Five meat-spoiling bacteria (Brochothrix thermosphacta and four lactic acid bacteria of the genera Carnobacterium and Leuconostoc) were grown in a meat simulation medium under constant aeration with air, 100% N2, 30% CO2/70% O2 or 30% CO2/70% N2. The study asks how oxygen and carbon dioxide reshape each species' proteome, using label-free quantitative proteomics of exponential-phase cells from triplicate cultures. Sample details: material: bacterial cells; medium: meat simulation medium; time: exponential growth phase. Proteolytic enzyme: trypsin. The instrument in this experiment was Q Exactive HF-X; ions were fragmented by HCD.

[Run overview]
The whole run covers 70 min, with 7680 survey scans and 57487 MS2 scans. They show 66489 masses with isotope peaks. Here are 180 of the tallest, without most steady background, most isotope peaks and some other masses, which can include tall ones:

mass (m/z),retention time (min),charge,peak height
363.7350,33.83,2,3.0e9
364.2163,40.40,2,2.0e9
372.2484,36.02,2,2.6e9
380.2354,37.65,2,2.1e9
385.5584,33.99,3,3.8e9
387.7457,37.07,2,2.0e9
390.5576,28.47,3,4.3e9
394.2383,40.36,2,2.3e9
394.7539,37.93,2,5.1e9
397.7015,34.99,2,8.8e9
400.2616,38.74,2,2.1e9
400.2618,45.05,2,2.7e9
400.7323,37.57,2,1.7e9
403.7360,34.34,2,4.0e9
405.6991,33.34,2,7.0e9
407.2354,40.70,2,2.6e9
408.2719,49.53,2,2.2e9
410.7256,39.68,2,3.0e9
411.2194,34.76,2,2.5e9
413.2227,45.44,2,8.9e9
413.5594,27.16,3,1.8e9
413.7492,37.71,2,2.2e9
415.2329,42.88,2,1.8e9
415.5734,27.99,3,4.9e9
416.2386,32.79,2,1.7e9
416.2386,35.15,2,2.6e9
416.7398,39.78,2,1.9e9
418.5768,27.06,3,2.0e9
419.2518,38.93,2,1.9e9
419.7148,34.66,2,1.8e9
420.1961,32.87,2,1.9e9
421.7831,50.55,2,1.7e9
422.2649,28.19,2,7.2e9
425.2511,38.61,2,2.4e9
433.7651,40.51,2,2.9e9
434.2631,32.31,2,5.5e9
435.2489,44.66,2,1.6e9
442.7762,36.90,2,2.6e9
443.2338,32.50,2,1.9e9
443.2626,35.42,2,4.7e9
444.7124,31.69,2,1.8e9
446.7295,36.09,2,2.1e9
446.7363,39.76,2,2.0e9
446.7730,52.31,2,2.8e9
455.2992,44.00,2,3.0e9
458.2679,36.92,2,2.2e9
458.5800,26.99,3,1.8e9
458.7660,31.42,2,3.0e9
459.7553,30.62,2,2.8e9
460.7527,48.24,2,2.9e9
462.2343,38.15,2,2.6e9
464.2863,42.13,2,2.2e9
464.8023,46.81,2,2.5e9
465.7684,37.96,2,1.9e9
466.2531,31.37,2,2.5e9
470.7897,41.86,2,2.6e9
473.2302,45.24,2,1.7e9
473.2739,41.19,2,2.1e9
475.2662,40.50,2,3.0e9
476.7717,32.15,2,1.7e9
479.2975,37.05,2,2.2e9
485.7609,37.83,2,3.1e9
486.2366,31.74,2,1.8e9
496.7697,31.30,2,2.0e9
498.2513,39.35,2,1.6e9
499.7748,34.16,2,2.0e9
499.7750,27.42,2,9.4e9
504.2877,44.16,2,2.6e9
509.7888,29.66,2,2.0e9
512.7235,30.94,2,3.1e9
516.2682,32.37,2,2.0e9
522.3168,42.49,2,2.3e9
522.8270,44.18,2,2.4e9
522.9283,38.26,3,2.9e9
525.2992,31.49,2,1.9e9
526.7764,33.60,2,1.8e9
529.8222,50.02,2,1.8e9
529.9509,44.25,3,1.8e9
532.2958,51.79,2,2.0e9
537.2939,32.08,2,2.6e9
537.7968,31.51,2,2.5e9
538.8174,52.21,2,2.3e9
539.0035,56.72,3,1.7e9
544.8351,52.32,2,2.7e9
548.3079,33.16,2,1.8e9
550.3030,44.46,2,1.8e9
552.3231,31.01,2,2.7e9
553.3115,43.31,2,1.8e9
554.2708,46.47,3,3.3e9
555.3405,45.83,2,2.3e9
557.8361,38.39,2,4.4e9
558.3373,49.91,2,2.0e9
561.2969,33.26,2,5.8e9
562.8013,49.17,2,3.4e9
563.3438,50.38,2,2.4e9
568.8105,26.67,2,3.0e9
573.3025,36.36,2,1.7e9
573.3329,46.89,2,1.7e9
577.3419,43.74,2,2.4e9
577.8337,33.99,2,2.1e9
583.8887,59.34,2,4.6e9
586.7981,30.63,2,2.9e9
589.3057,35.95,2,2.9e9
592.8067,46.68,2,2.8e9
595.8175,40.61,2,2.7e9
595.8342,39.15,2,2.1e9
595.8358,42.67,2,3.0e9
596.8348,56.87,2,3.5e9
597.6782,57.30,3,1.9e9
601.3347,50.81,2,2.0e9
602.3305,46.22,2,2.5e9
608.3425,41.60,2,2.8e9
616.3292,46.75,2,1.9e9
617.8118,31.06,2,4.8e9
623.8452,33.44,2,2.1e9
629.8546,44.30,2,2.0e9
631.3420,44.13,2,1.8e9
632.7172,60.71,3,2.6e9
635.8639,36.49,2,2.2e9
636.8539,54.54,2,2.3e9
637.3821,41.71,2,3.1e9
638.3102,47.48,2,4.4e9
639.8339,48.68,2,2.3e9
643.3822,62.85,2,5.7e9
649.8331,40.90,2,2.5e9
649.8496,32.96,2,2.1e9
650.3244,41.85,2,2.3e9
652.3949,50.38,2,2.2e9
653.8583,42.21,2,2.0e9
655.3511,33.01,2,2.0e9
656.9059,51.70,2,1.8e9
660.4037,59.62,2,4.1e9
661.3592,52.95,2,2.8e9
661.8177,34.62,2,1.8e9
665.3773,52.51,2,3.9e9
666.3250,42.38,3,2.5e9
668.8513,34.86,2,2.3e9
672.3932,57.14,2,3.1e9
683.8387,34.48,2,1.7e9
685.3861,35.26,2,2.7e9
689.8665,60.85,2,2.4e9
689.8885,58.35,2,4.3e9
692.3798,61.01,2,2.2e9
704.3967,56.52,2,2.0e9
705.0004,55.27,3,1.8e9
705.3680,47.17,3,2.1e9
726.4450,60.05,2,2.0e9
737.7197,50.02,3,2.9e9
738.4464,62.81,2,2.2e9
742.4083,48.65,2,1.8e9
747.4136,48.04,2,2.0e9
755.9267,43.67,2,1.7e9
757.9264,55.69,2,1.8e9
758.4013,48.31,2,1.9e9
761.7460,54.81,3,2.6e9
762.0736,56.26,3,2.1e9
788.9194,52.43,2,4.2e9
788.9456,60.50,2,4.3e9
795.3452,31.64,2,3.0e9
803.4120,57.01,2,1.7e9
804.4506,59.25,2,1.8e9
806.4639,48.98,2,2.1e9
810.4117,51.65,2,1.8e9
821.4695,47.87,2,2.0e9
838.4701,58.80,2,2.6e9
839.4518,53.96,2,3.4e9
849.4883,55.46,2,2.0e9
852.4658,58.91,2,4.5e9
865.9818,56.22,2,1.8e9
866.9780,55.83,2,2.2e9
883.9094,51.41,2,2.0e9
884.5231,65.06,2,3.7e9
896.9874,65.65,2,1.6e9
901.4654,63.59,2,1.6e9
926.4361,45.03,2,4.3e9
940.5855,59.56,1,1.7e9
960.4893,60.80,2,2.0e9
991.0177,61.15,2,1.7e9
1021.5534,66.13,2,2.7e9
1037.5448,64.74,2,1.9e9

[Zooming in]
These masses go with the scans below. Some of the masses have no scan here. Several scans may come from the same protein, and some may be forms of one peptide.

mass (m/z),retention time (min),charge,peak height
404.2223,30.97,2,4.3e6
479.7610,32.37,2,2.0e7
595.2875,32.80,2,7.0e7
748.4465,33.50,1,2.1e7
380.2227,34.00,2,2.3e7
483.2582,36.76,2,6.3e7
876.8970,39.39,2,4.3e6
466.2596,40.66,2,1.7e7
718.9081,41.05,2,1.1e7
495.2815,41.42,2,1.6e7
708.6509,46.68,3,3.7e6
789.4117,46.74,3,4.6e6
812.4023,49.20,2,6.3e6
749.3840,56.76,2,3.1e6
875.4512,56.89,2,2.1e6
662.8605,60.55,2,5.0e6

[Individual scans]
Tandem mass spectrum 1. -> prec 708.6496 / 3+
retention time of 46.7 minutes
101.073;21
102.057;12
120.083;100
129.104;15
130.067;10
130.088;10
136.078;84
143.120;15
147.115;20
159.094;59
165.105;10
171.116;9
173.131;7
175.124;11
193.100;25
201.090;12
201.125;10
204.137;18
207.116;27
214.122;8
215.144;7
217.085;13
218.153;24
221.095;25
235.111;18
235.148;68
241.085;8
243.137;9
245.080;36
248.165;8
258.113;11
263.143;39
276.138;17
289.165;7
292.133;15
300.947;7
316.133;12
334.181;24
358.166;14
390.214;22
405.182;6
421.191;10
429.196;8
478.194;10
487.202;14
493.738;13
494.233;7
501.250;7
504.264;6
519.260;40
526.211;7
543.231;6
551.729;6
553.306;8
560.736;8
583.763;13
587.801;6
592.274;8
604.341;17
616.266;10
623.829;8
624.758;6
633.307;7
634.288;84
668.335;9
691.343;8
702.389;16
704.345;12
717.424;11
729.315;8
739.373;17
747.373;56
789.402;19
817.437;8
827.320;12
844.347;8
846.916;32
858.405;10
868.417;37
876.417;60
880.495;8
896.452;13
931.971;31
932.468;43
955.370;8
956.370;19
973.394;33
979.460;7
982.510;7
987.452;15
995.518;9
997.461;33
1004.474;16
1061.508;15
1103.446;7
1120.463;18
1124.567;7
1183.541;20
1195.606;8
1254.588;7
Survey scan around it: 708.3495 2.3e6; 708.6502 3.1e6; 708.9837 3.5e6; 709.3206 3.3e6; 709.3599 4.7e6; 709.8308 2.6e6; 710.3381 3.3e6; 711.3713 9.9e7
Ions assigned: y1 +R 175.124; y2 +N 289.165; y3 +T 390.214; y4 +E 519.260; y5 +D 634.288; y6 +L 747.373; y7 +E 876.417; y8 +Q 1004.474; b2 +QY 292.133; b3 +H 429.196; b5 +NW 729.315; b6 +D 844.347; b7 +E 973.394; b7^2 487.202; b8 +F 1120.463; b8^2 560.736; y4-H2O 501.250; y7-H2O 858.405; y8-NH3 987.452; y8-H2O^2 493.738; y8-NH3^2 494.233; b4-NH3 526.211; b6-NH3 827.320; b7-NH3 956.370; b7-H2O^2 478.194; b8-NH3 1103.446; b8-H2O^2 551.729; a1 101.073; int(EL-CO) 215.144; int(DE-CO) 217.085; int(EL) 243.137; int(DE) 245.080; int(QE) 258.113; int(FQ) 276.138; int(ELD) 358.166; int(EFQ) 405.182; immonium E 102.057; immonium F 120.083; immonium Y 136.078; immonium W 159.094
Sequence: QYHNWDEFQELDETNR
Conf.: firm
Lower-ranked matches: n/a
From: Phosphoglucomutase (CNY62_01030, A0A1D2L4F6)
Looks chimeric with: GYAEDYLGEAVTK (2+), giving y1 147.115; b2 221.095; y2 248.165; y6 604.341; y7 717.424; y9 995.518; y10 1124.567; y11 1195.606

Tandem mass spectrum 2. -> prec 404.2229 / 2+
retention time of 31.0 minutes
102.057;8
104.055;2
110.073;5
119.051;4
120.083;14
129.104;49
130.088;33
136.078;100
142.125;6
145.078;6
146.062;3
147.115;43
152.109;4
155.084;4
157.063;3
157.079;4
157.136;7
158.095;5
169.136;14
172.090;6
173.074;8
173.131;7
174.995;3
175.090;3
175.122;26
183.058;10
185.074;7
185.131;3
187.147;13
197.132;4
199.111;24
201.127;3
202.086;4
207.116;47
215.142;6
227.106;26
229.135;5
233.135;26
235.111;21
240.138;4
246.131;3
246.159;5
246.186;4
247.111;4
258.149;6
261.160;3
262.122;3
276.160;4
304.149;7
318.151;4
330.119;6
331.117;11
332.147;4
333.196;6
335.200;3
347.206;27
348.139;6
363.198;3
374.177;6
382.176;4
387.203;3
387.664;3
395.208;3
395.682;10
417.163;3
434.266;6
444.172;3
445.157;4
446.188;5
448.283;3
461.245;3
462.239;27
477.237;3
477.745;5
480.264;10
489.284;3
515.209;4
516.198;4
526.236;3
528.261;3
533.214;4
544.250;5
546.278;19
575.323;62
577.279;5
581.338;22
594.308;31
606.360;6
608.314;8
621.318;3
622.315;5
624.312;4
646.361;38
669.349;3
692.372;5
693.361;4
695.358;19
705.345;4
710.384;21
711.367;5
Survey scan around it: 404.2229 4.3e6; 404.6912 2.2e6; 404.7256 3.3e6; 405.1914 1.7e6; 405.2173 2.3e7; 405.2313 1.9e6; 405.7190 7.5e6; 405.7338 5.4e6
Ions assigned: y1 +K 147.115; y2 +V 246.186; y4 +ST 434.266; y5 +F 581.338; y6 +E 710.384; b2 +PE 227.106; b3 +F 374.177; y1-H2O 129.104; y1-NH3 130.088; y6-H2O 692.372; y6-NH3 693.361; b5-H2O 544.250; a2 199.111; immonium E 102.057; immonium F 120.083
Sequence: PEFSTVK
Conf.: firm
Lower-ranked matches: n/a
From: Phosphoglucomutase (CNY62_01030, A0A1D2L4F6)

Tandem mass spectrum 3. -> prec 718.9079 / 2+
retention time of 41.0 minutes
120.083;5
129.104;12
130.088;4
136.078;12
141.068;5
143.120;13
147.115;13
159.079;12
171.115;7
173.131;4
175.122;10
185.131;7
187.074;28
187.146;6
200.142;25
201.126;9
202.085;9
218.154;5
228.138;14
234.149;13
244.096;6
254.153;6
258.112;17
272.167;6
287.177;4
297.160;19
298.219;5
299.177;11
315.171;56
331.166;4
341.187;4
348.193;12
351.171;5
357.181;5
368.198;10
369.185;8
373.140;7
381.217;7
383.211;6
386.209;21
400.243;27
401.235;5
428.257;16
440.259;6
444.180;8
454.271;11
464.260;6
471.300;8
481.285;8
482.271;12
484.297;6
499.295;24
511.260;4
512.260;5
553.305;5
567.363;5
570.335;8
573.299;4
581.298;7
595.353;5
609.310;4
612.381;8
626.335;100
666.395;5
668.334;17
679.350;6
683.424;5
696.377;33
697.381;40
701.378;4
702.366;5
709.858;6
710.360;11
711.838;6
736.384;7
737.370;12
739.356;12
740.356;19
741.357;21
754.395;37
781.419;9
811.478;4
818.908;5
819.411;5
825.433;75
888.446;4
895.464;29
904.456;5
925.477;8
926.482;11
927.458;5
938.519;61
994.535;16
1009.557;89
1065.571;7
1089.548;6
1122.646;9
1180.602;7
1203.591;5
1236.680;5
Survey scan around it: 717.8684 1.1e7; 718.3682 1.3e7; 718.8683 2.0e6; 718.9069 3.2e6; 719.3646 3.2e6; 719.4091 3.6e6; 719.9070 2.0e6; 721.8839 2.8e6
Ions assigned: y1 +R 175.122; y5 626.335; y6 +Q 754.395; y7 +A 825.433; y8 +L 938.519; y9 +A 1009.557; y10 +I 1122.646; y11 +N 1236.680; b2 +LS 201.126; b3 +N 315.171; b4 +I 428.257; b5 +A 499.295; b6 +L 612.381; b7 +A 683.424; b8 +Q 811.478; y3-NH3 383.211; y5-NH3 609.310; y6-H2O 736.384; y6-NH3 737.370; y6-NH3^2 369.185; b3-H2O 297.160; b5-H2O 481.285; b5-NH3 482.271; b6-NH3 595.353; b7-NH3 666.395; a2 173.131; a3 287.177; a5 471.300; int(IA) 185.131; int(NI-CO) 200.142; int(SN) 202.085; int(NI) 228.138; int(IAL) 298.219; int(NIA) 299.177; int(SNIA) 386.209
Sequence: LSNIALAQPEPQR
Conf.: firm
Lower-ranked matches: n/a
From: ATP-dependent helicase/nuclease subunit A (addA, A0A291KE63)
Looks chimeric with: RDVLPDPMYNSK (2+), giving y1 147.115; y2 234.149; y3 348.193; b4 484.297; y4 511.260; b6 696.377; y6 739.356

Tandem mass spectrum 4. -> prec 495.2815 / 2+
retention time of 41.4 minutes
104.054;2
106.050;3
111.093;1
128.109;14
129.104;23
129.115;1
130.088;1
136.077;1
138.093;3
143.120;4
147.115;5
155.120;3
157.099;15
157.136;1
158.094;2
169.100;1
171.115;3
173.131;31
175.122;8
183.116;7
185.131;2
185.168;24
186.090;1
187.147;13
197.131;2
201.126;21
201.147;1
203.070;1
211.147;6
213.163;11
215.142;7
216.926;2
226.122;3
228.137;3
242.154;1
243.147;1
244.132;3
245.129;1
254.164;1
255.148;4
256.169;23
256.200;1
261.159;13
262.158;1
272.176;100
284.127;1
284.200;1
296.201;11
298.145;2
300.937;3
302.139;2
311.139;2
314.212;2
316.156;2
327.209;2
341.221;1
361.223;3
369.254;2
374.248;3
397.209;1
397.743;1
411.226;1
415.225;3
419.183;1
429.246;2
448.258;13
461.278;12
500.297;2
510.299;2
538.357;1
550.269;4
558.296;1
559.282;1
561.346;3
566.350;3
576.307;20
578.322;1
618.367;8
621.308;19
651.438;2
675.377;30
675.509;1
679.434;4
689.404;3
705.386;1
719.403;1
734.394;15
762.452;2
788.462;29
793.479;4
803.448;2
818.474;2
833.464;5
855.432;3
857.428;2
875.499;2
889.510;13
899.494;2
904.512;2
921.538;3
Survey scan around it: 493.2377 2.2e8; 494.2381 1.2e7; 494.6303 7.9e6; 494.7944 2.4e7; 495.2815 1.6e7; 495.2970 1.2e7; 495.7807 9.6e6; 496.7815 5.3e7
Ions assigned: y1 +R 175.122; y2 +P 272.176; y4 +YD 550.269; y5 +A 621.308; y6 +I 734.394; y7 +V 833.464; b2 +GV 157.099; b3 +V 256.169; b4 +I 369.254; y1-NH3 158.094; y2-H2O 254.164; y2-NH3 255.148; a2 129.104; int(VIA) 284.200; immonium R 129.115; immonium Y 136.077
Sequence: GVVIAYDPR
Conf.: firm
Lower-ranked matches: n/a
From: Phosphoglucomutase (CNY62_01030, A0A1D2L4F6)
Looks chimeric with: VTIVDSLNK (2+), giving y1 147.115; b2 201.126; y2 261.159; b3 314.212; y3 374.248; y4 461.278; y5 576.307; y6 675.377; y7 788.462; y8 889.510

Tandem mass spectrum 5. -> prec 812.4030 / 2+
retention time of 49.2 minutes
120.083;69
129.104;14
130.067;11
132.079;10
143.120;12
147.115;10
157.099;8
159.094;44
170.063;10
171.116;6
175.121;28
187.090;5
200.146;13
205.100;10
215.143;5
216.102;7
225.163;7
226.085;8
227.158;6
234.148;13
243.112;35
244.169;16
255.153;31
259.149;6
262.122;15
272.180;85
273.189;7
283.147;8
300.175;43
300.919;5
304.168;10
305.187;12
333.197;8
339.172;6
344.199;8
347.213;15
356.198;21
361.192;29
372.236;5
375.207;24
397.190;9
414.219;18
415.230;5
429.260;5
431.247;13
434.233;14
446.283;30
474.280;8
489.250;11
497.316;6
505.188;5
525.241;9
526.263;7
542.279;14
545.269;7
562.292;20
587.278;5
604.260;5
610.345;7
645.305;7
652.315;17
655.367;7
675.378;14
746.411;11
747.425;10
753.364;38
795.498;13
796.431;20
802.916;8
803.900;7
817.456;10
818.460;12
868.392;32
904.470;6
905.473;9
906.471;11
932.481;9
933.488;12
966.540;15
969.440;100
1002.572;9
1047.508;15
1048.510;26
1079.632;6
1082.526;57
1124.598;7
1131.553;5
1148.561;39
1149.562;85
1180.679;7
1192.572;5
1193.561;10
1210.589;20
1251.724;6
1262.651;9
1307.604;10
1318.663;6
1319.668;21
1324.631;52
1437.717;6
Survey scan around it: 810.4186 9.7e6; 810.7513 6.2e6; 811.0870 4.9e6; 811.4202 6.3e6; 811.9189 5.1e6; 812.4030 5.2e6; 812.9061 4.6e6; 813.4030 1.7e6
Ions assigned: y1 +R 175.121; y2 +E 304.168; y3 +A 375.207; y4 +N 489.250; y5 +Y 652.315; y6 +T 753.364; y7 +D 868.392; y8 +T 969.440; y9 +L 1082.526; y10 +Q 1210.589; y11 +N 1324.631; y12 +L 1437.717; b2 +WL 300.175; b3 +N 414.219; b4 +Q 542.279; b5 +L 655.367; y10-H2O 1192.572; y10-NH3 1193.561; y11-NH3 1307.604; b3-NH3 397.190; a2 272.180; int(LNQ) 356.198; immonium W 159.094
Sequence: WLNQLTDTYNAER
Conf.: firm
Lower-ranked matches: n/a
From: ATP-dependent helicase/nuclease subunit A (addA, A0A291KE63)
Looks chimeric with: VGFGITDDAAIQEASK (2+), giving y1 147.115; b2 157.099; y2 234.148; y3 305.187; b4 361.192; y4 434.233; b5 474.280; y5 562.292; y6 675.378; y7 746.411; y8 817.456; y9 932.481; y10 1047.508; y11 1148.561; y13 1318.663

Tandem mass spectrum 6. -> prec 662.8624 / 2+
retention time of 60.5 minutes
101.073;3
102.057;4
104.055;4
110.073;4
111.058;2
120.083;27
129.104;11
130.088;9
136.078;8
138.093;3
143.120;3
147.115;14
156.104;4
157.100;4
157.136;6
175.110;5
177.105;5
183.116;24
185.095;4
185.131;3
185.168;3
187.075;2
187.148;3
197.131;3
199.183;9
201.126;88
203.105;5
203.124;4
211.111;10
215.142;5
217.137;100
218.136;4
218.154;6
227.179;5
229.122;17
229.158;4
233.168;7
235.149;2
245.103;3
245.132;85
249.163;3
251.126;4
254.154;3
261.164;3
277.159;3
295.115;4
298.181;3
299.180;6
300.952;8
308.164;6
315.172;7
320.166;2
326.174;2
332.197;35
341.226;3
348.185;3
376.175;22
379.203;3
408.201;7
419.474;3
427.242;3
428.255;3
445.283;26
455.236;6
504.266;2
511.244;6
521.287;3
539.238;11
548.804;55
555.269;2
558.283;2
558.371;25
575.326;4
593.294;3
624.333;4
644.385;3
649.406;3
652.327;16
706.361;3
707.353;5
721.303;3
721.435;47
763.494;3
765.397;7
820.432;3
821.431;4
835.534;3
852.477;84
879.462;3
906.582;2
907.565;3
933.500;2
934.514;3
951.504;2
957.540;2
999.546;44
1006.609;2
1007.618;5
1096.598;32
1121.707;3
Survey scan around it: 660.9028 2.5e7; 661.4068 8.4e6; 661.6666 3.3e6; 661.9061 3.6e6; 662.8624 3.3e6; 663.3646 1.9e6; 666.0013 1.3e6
Ions assigned: y1 +K 147.115; y2 +A 218.154; y3 +N 332.197; y4 +I 445.283; y5 +L 558.371; y6 +Y 721.435; y7 +M 852.477; y8 +F 999.546; y9 +P 1096.598; y9^2 548.804; b2 +EV 229.122; b3 +P 326.174; y1-H2O 129.104; y1-NH3 130.088; y3-NH3 315.172; y4-NH3 428.255; b2-H2O 211.111; b3-H2O 308.164; b4-H2O 455.236; a1 102.057; a2 201.126; a3 298.181; int(VP) 197.131; int(LI-CO) 199.183; int(PF-CO) 217.137; int(LI) 227.179; int(PF) 245.132; int(YL-CO) 249.163; int(YL) 277.159; int(MY) 295.115; int(LIN) 341.226; int(PFM) 376.175; int(MYL) 408.201; int(MYLI) 521.287; int(PFMY) 539.238; int(FMYL) 555.269; int(PFMYL) 652.327; immonium M 104.055; immonium F 120.083; immonium Y 136.078
Sequence: EVPFMYLINAK
Conf.: firm
Lower-ranked matches: n/a
From: ATP-dependent helicase/nuclease subunit A (addA, A0A291KE63)

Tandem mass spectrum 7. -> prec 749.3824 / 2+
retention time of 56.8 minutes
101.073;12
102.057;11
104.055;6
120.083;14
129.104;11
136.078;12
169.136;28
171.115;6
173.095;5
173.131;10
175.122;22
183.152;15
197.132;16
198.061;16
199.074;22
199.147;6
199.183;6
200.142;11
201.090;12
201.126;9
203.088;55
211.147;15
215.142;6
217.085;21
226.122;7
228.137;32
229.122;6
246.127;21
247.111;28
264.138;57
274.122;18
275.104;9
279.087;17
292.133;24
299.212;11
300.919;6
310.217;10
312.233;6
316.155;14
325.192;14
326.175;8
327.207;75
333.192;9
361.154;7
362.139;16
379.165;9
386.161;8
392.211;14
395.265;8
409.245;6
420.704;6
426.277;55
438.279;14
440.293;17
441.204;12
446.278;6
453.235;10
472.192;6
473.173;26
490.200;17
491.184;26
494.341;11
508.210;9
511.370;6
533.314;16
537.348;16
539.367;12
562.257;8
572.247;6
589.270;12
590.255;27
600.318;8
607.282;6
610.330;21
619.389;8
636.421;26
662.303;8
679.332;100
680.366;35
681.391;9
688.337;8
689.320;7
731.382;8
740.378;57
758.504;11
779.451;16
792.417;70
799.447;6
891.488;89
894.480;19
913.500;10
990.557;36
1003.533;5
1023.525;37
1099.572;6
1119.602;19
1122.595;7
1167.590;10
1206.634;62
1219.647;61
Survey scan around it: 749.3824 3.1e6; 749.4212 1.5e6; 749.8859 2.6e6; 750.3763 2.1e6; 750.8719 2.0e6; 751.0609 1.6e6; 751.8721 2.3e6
Ions assigned: y1 +R 175.122; y3 +FM 453.235; y5 +PE 679.332; y6 +L 792.417; y7 +V 891.488; y8 +V 990.557; y9 +E 1119.602; y10 +S 1206.634; b2 +QY 292.133; b3 +S 379.165; b4 +E 508.210; b5 +V 607.282; y5-NH3 662.303; b2-H2O 274.122; b2-NH3 275.104; b3-H2O 361.154; b3-NH3 362.139; b4-H2O 490.200; b4-NH3 491.184; b5-H2O 589.270; b5-NH3 590.255; b6-H2O 688.337; b6-NH3 689.320; a1 101.073; a2 264.138; precursor-H2O^2 740.378; int(LP-CO) 183.152; int(SE-H2O) 199.074; int(VV) 199.147; int(EV-CO) 201.126; int(LP) 211.147; int(SE) 217.085; int(EV) 229.122; int(VLP) 310.217; int(VVL) 312.233; int(SEV) 316.155; immonium E 102.057; immonium M 104.055; immonium F 120.083; immonium Y 136.078
Sequence: QYSEVVLPEFMR
Conf.: firm
Lower-ranked matches: n/a
From: ATP-dependent helicase/nuclease subunit A (addA, A0A291KE63)

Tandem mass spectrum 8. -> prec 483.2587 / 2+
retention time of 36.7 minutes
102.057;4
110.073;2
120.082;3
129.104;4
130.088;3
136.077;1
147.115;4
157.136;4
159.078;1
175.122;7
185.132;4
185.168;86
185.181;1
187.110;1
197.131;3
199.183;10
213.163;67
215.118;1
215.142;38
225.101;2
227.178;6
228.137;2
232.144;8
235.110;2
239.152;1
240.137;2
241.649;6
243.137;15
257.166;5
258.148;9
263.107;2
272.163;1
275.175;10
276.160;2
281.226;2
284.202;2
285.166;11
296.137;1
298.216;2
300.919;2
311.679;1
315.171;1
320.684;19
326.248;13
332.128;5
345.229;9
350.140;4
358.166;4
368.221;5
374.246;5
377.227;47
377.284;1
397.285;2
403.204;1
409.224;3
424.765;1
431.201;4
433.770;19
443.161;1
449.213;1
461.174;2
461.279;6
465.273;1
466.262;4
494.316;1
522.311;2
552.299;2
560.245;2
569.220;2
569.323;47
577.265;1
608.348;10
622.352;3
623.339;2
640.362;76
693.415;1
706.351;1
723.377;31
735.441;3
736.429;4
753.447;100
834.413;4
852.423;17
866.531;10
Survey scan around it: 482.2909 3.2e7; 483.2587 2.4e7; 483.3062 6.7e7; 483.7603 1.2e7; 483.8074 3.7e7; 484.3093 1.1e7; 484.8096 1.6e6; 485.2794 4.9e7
Ions assigned: y1 +K 147.115; y2 +Q 275.175; y3 +V 374.246; y4 +S 461.279; y5 +F 608.348; y6 +D 723.377; y7 +E 852.423; b2 +LE 243.137; b3 +D 358.166; y1-H2O 129.104; y1-NH3 130.088; y2-H2O 257.166; y2-NH3 258.148; y6-NH3 706.351; y7-H2O 834.413; a2 215.142; immonium E 102.057; immonium F 120.082
Sequence: LEDFSVQK
Conf.: firm
Lower-ranked matches: n/a
From: Phosphoglucomutase (CNY62_01030, A0A1D2L4F6)

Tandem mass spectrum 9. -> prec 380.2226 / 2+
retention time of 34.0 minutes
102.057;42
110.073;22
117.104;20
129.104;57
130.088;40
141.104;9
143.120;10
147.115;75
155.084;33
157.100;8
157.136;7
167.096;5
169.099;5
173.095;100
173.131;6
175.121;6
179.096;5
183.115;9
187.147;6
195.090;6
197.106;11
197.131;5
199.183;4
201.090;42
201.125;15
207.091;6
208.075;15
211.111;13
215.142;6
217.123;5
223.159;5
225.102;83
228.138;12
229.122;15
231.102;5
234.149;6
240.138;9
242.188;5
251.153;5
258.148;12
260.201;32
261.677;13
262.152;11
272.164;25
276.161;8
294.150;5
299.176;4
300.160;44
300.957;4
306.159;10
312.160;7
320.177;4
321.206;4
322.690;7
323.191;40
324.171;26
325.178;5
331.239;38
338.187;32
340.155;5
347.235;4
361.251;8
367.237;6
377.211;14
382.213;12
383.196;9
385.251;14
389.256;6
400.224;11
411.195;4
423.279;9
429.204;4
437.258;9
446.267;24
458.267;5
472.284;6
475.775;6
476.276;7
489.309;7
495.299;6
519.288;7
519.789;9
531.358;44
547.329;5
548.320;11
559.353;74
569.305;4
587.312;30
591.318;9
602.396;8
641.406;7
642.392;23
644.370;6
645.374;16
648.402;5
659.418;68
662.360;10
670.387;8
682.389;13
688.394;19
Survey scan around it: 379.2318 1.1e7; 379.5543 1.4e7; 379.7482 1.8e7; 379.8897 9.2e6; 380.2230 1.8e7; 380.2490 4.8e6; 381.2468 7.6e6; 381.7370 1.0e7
Ions assigned: y1 +K 147.115; y2 +I 260.201; y3 +A 331.239; y4 +D 446.267; y5 +L 559.353; y6 +E 688.394; b2 +AE 201.090; b4 +LD 429.204; y1-H2O 129.104; y1-NH3 130.088; y2-H2O 242.188; y6-H2O 670.387; b4-H2O 411.195; a2 173.095; int(LDA) 300.160; immonium E 102.057
Sequence: AELDAIK
Conf.: good
Lower-ranked matches: n/a
From: Phosphoglucomutase (CNY62_01030, A0A1D2L4F6)

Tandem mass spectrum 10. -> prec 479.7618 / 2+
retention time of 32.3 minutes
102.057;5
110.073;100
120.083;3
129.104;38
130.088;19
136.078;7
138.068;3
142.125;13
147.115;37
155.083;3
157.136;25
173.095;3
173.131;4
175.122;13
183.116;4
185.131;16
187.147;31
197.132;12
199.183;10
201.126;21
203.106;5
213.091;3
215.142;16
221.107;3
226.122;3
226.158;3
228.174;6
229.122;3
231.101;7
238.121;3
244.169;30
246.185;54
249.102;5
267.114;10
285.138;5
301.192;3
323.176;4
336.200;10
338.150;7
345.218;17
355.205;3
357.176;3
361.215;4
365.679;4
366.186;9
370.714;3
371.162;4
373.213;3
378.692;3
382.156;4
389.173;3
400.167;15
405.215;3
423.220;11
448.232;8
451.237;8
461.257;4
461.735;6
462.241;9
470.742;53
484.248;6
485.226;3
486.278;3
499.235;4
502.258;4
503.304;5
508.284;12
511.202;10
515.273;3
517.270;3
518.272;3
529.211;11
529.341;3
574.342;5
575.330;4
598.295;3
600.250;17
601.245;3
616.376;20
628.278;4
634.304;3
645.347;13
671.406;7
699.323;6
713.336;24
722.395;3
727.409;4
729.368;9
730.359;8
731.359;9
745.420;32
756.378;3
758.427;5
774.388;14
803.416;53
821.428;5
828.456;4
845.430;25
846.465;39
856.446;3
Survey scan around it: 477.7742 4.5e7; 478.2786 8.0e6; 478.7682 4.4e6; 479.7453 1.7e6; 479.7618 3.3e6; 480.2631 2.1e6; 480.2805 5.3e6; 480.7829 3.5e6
Ions assigned: y1 +K 147.115; y2 +V 246.185; y3 +D 361.215; y4 +F 508.284; y5 +H 645.347; y5^2 323.176; y6 +E 774.388; y7 +A 845.430; y7^2 423.220; b2 +IA 185.131; b4 +EH 451.237; b4^2 226.122; b6 +FD 713.336; b6^2 357.176; y1-H2O 129.104; y1-NH3 130.088; y2-H2O 228.174; y6-H2O 756.378; y6-H2O^2 378.692; a2 157.136; int(AEH) 338.150; int(HFD) 400.167; int(HFDV) 499.235; int(EHFD) 529.211; immonium E 102.057; immonium H 110.073; immonium F 120.083
Sequence: IAEHFDVK
Conf.: firm
Lower-ranked matches: n/a
From: Phosphoglucomutase (CNY62_01030, A0A1D2L4F6)
Looks chimeric with: ITESAITPK (2+), giving b2 215.142; y2 244.169; y3 345.218; b5 502.258; y5 529.341; y6 616.376; y7 745.420; y8 846.465

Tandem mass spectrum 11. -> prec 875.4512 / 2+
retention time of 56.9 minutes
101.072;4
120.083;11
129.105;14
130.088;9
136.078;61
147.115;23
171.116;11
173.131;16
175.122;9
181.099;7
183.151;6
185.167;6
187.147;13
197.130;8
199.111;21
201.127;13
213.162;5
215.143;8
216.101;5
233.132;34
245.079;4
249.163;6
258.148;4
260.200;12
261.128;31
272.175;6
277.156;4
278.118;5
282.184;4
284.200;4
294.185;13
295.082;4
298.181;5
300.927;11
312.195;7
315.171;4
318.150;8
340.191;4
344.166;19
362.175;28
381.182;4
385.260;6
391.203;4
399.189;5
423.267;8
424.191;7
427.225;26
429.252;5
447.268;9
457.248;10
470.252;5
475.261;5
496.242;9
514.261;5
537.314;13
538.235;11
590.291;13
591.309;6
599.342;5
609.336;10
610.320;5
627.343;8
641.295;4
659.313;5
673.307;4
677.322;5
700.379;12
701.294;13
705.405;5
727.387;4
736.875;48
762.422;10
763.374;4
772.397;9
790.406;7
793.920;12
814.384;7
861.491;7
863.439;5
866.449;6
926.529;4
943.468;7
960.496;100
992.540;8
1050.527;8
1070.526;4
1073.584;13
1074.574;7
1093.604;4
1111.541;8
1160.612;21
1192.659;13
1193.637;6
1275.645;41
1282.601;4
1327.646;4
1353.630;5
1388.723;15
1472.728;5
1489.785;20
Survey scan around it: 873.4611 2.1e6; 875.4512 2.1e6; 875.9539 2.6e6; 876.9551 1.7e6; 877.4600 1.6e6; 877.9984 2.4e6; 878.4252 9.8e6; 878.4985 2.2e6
Ions assigned: y1 +K 147.115; y2 +I 260.200; y3 +Y 423.267; y4 +N 537.314; y5 +Y 700.379; y6 +Y 863.439; y7 +P 960.496; y8 +L 1073.584; y9 +S 1160.612; y10 +D 1275.645; y11 +I 1388.723; y12 +T 1489.785; y13^2 +P 793.920; b2 +YP 261.128; b3 +T 362.175; b4 +I 475.261; b5 +D 590.291; b6 +S 677.322; b7 +L 790.406; b9 +PY 1050.527; b11 +YN 1327.646; y1-H2O 129.105; y1-NH3 130.088; y7-NH3 943.468; y12-NH3^2 736.875; b3-H2O 344.166; b4-H2O 457.248; b6-H2O 659.313; b7-H2O 772.397; a2 233.132; a4 447.268; precursor-H2O^2 866.449; int(PT-CO) 171.116; int(SL-CO) 173.131; int(PT-H2O) 181.099; int(TI-CO) 187.147; int(TI-H2O) 197.130; int(PT) 199.111; int(SL) 201.127; int(TI) 215.143; int(YN) 278.118; int(PTI-H2O) 294.185; int(SLP) 298.181; int(PTI) 312.195; int(NYI) 391.203; int(PYY) 424.191; int(PTID) 427.225; int(PTIDS) 514.261; int(PYYN) 538.235; int(PTIDSL) 627.343; int(PYYNYI) 814.384; immonium Y 136.078
Sequence: YPTIDSLPYYNYIK
Conf.: firm
Lower-ranked matches: n/a
From: ATP-dependent helicase/nuclease subunit A (addA, A0A291KE63)

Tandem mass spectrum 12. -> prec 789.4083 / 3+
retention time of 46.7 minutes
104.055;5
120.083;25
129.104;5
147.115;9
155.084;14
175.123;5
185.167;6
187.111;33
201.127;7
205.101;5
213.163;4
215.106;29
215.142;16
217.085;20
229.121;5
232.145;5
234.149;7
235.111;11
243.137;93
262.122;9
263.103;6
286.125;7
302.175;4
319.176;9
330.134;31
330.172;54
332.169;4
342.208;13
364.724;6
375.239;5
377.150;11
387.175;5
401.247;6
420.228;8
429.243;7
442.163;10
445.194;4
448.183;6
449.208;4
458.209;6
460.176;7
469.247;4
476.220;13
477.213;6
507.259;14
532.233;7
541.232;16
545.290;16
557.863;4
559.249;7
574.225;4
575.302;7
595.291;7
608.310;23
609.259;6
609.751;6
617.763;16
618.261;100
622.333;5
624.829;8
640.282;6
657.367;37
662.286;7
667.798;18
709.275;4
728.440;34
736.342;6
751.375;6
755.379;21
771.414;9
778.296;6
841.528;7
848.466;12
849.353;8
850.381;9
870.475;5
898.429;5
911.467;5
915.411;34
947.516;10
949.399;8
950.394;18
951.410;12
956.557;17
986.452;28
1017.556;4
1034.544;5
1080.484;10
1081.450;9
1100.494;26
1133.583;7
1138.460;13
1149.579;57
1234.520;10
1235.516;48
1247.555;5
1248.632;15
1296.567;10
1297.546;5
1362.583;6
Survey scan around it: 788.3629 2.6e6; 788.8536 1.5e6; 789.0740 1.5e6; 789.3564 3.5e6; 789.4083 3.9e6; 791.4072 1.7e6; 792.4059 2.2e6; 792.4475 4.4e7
Ions assigned: y1 +K 147.115; y7 728.440; y7^2 364.724; y8 +L 841.528; y9 +D 956.557; b6 736.342; b7 +N 850.381; b8^2 +T 476.220; b9 +E 1080.484; b11 +TD 1296.567; y1-H2O 129.104; b5-NH3 618.261; b9-NH3^2 532.233; b11-NH3^2 640.282
Sequence: RYNNSTNTETDIDLPSANVLK via the M+1 peak
Conf.: good
Lower-ranked matches: n/a
From: Phosphoglucomutase (CNY62_01030, A0A1D2L4F6)

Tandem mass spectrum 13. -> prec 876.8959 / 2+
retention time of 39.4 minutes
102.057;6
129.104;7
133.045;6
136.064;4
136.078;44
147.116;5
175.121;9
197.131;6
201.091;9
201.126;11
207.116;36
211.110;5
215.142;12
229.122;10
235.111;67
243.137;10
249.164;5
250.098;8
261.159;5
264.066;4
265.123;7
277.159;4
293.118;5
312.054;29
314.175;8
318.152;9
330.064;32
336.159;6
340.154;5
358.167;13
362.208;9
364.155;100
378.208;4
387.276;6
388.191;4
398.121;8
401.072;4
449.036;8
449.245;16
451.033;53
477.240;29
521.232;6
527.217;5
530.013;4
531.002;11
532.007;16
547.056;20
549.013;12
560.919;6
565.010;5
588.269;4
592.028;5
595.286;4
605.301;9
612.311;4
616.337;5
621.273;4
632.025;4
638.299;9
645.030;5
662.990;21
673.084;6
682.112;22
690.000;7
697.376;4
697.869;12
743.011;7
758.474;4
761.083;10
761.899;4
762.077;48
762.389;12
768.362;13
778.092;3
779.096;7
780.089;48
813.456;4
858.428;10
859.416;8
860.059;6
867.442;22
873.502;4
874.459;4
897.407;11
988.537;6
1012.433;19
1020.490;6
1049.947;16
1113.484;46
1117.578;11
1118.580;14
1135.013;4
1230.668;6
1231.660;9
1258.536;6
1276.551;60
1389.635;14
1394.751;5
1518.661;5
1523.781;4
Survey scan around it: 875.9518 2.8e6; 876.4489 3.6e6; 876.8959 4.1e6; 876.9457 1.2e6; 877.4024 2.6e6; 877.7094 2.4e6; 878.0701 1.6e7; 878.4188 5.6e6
Ions assigned: y1 +K 147.116; y2 +N 261.159; y3 +T 362.208; y5 +QD 605.301; y6 +Y 768.362; y7 +E 897.407; y8 +D 1012.433; y9 +T 1113.484; y11 +IY 1389.635; b2 +YA 235.111; b3 +E 364.155; b4 +I 477.240; b10 1276.551; y1-H2O 129.104; y5-NH3 588.269; b10-H2O 1258.536; a2 207.116; a3 336.159; a4 449.245; int(AEI) 314.175; int(IYT) 378.208; immonium E 102.057; immonium Y 136.078
Sequence: YAEIYTDEYQDTNK
Conf.: firm
Lower-ranked matches: n/a
From: ATP-dependent helicase/nuclease subunit A (addA, A0A291KE63)

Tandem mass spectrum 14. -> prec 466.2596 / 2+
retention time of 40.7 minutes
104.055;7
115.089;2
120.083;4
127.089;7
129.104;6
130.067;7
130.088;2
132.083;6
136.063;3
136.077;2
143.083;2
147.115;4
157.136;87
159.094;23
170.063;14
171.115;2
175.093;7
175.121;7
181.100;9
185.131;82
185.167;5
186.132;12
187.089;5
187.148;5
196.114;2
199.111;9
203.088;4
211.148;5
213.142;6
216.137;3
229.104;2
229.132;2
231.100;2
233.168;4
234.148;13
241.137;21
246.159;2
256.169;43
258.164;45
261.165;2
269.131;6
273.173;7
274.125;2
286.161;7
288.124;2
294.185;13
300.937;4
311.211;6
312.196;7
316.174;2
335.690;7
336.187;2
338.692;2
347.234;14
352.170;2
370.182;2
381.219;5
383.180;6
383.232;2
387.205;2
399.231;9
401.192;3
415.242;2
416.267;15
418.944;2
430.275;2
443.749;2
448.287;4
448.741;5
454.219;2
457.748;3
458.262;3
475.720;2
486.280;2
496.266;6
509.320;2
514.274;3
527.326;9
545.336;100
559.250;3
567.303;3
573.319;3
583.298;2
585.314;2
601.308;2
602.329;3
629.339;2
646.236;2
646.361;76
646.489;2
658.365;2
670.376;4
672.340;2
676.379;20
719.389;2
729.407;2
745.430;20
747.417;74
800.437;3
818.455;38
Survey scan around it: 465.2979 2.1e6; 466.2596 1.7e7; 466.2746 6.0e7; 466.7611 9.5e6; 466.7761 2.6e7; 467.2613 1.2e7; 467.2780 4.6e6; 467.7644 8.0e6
Ions assigned: y1 +R 175.121; y2 +A 246.159; y4 +GL 416.267; y6 +TE 646.361; y7 +V 745.430; b2 +WV 286.161; b3 +T 387.205; y2-NH3 229.132; y6-NH3 629.339; a2 258.164; precursor-NH3^2 457.748; int(TEG) 288.124; immonium W 159.094
Sequence: WVTEGLAR
Conf.: firm
Lower-ranked matches: n/a
From: Phosphoglucomutase (CNY62_01030, A0A1D2L4F6)
Looks chimeric with: LAAMPTISK (2+), giving y1 147.115; b2 185.131; y2 234.148; b3 256.169; y3 347.234; y5 545.336; b6 585.314; y6 676.379; y7 747.417; y8 818.455

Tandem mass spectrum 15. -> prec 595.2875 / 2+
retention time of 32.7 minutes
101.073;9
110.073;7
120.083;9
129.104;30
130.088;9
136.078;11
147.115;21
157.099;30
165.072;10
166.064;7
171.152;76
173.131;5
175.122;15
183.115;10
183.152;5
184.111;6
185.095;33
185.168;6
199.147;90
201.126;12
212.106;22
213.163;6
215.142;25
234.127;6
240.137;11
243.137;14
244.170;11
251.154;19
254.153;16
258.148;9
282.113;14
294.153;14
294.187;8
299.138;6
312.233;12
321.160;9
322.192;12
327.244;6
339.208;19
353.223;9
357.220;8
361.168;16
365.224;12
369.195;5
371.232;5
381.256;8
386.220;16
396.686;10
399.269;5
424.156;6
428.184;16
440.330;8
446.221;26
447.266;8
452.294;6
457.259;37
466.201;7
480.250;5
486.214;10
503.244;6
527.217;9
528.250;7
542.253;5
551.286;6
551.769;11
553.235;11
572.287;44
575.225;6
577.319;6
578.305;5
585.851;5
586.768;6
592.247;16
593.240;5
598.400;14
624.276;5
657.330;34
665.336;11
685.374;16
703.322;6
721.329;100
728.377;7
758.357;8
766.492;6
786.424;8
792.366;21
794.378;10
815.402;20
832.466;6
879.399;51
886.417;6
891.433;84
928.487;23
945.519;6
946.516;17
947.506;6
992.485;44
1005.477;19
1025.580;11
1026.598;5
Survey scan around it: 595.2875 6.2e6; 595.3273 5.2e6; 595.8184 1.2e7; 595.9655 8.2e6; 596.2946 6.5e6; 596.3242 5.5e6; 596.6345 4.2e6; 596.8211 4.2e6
Ions assigned: y1 +K 147.115; y2 +F 294.187; y3 +A 365.224; y4 +D 480.250; y5 +A 551.286; y6 +N 665.336; y7 +E 794.378; y8 +P 891.433; y8^2 446.221; y9 +N 1005.477; y9^2 503.244; y10^2 +P 551.769; b2 +SP 185.095; b3 +N 299.138; y1-H2O 129.104; y1-NH3 130.088; b3-NH3 282.113; a2 157.099; precursor-NH3^2 586.768; int(PENAD) 527.217; immonium F 120.083
Sequence: SPNPENADAFK
Conf.: firm
Lower-ranked matches: n/a
From: Phosphoglucomutase (CNY62_01030, A0A1D2L4F6)
Looks chimeric with: VVISAPASGDM[+15.9949]K (2+), giving b2 199.147; y2 294.153; b3 312.233; b4 399.269; y4 466.201; y5 553.235; y6 624.276; y7 721.329; y8 792.366; y9 879.399; y10 992.485

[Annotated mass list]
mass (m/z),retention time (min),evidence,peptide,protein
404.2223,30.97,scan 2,PEFSTVK,Phosphoglucomutase (A0A1D2L4F6)
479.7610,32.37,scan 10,IAEHFDVK,Phosphoglucomutase (A0A1D2L4F6)
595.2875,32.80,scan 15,SPNPENADAFK,Phosphoglucomutase (A0A1D2L4F6)
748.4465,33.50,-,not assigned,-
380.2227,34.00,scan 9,AELDAIK,Phosphoglucomutase (A0A1D2L4F6)
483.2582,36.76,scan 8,LEDFSVQK,Phosphoglucomutase (A0A1D2L4F6)
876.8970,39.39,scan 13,YAEIYTDEYQDTNK,addA
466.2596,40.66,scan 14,WVTEGLAR,Phosphoglucomutase (A0A1D2L4F6)
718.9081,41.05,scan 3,LSNIALAQPEPQR,addA
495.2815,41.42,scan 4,GVVIAYDPR,Phosphoglucomutase (A0A1D2L4F6)
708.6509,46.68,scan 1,QYHNWDEFQELDETNR,Phosphoglucomutase (A0A1D2L4F6)
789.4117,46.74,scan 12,RYNNSTNTETDIDLPSANVLK via the M+1 peak,Phosphoglucomutase (A0A1D2L4F6)
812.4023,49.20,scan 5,WLNQLTDTYNAER,addA
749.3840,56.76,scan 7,QYSEVVLPEFMR,addA
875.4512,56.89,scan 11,YPTIDSLPYYNYIK,addA
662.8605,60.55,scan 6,EVPFMYLINAK,addA

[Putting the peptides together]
- Scans 1, 2, 4, 8, 9, 10, 12, 14 and 15: 9 peptides of Phosphoglucomutase (CNY62_01030, A0A1D2L4F6). These scans cover residues 6-28, 67-74, 87-95, 271-288, 368-375 and 498-526 of its 576 residues.
- Scans 3, 5, 6, 7, 11 and 13: 6 peptides of ATP-dependent helicase/nuclease subunit A (addA, A0A291KE63). These scans cover residues 200-239, 420-433, 920-931 and 1146-1156 of its 1243 residues.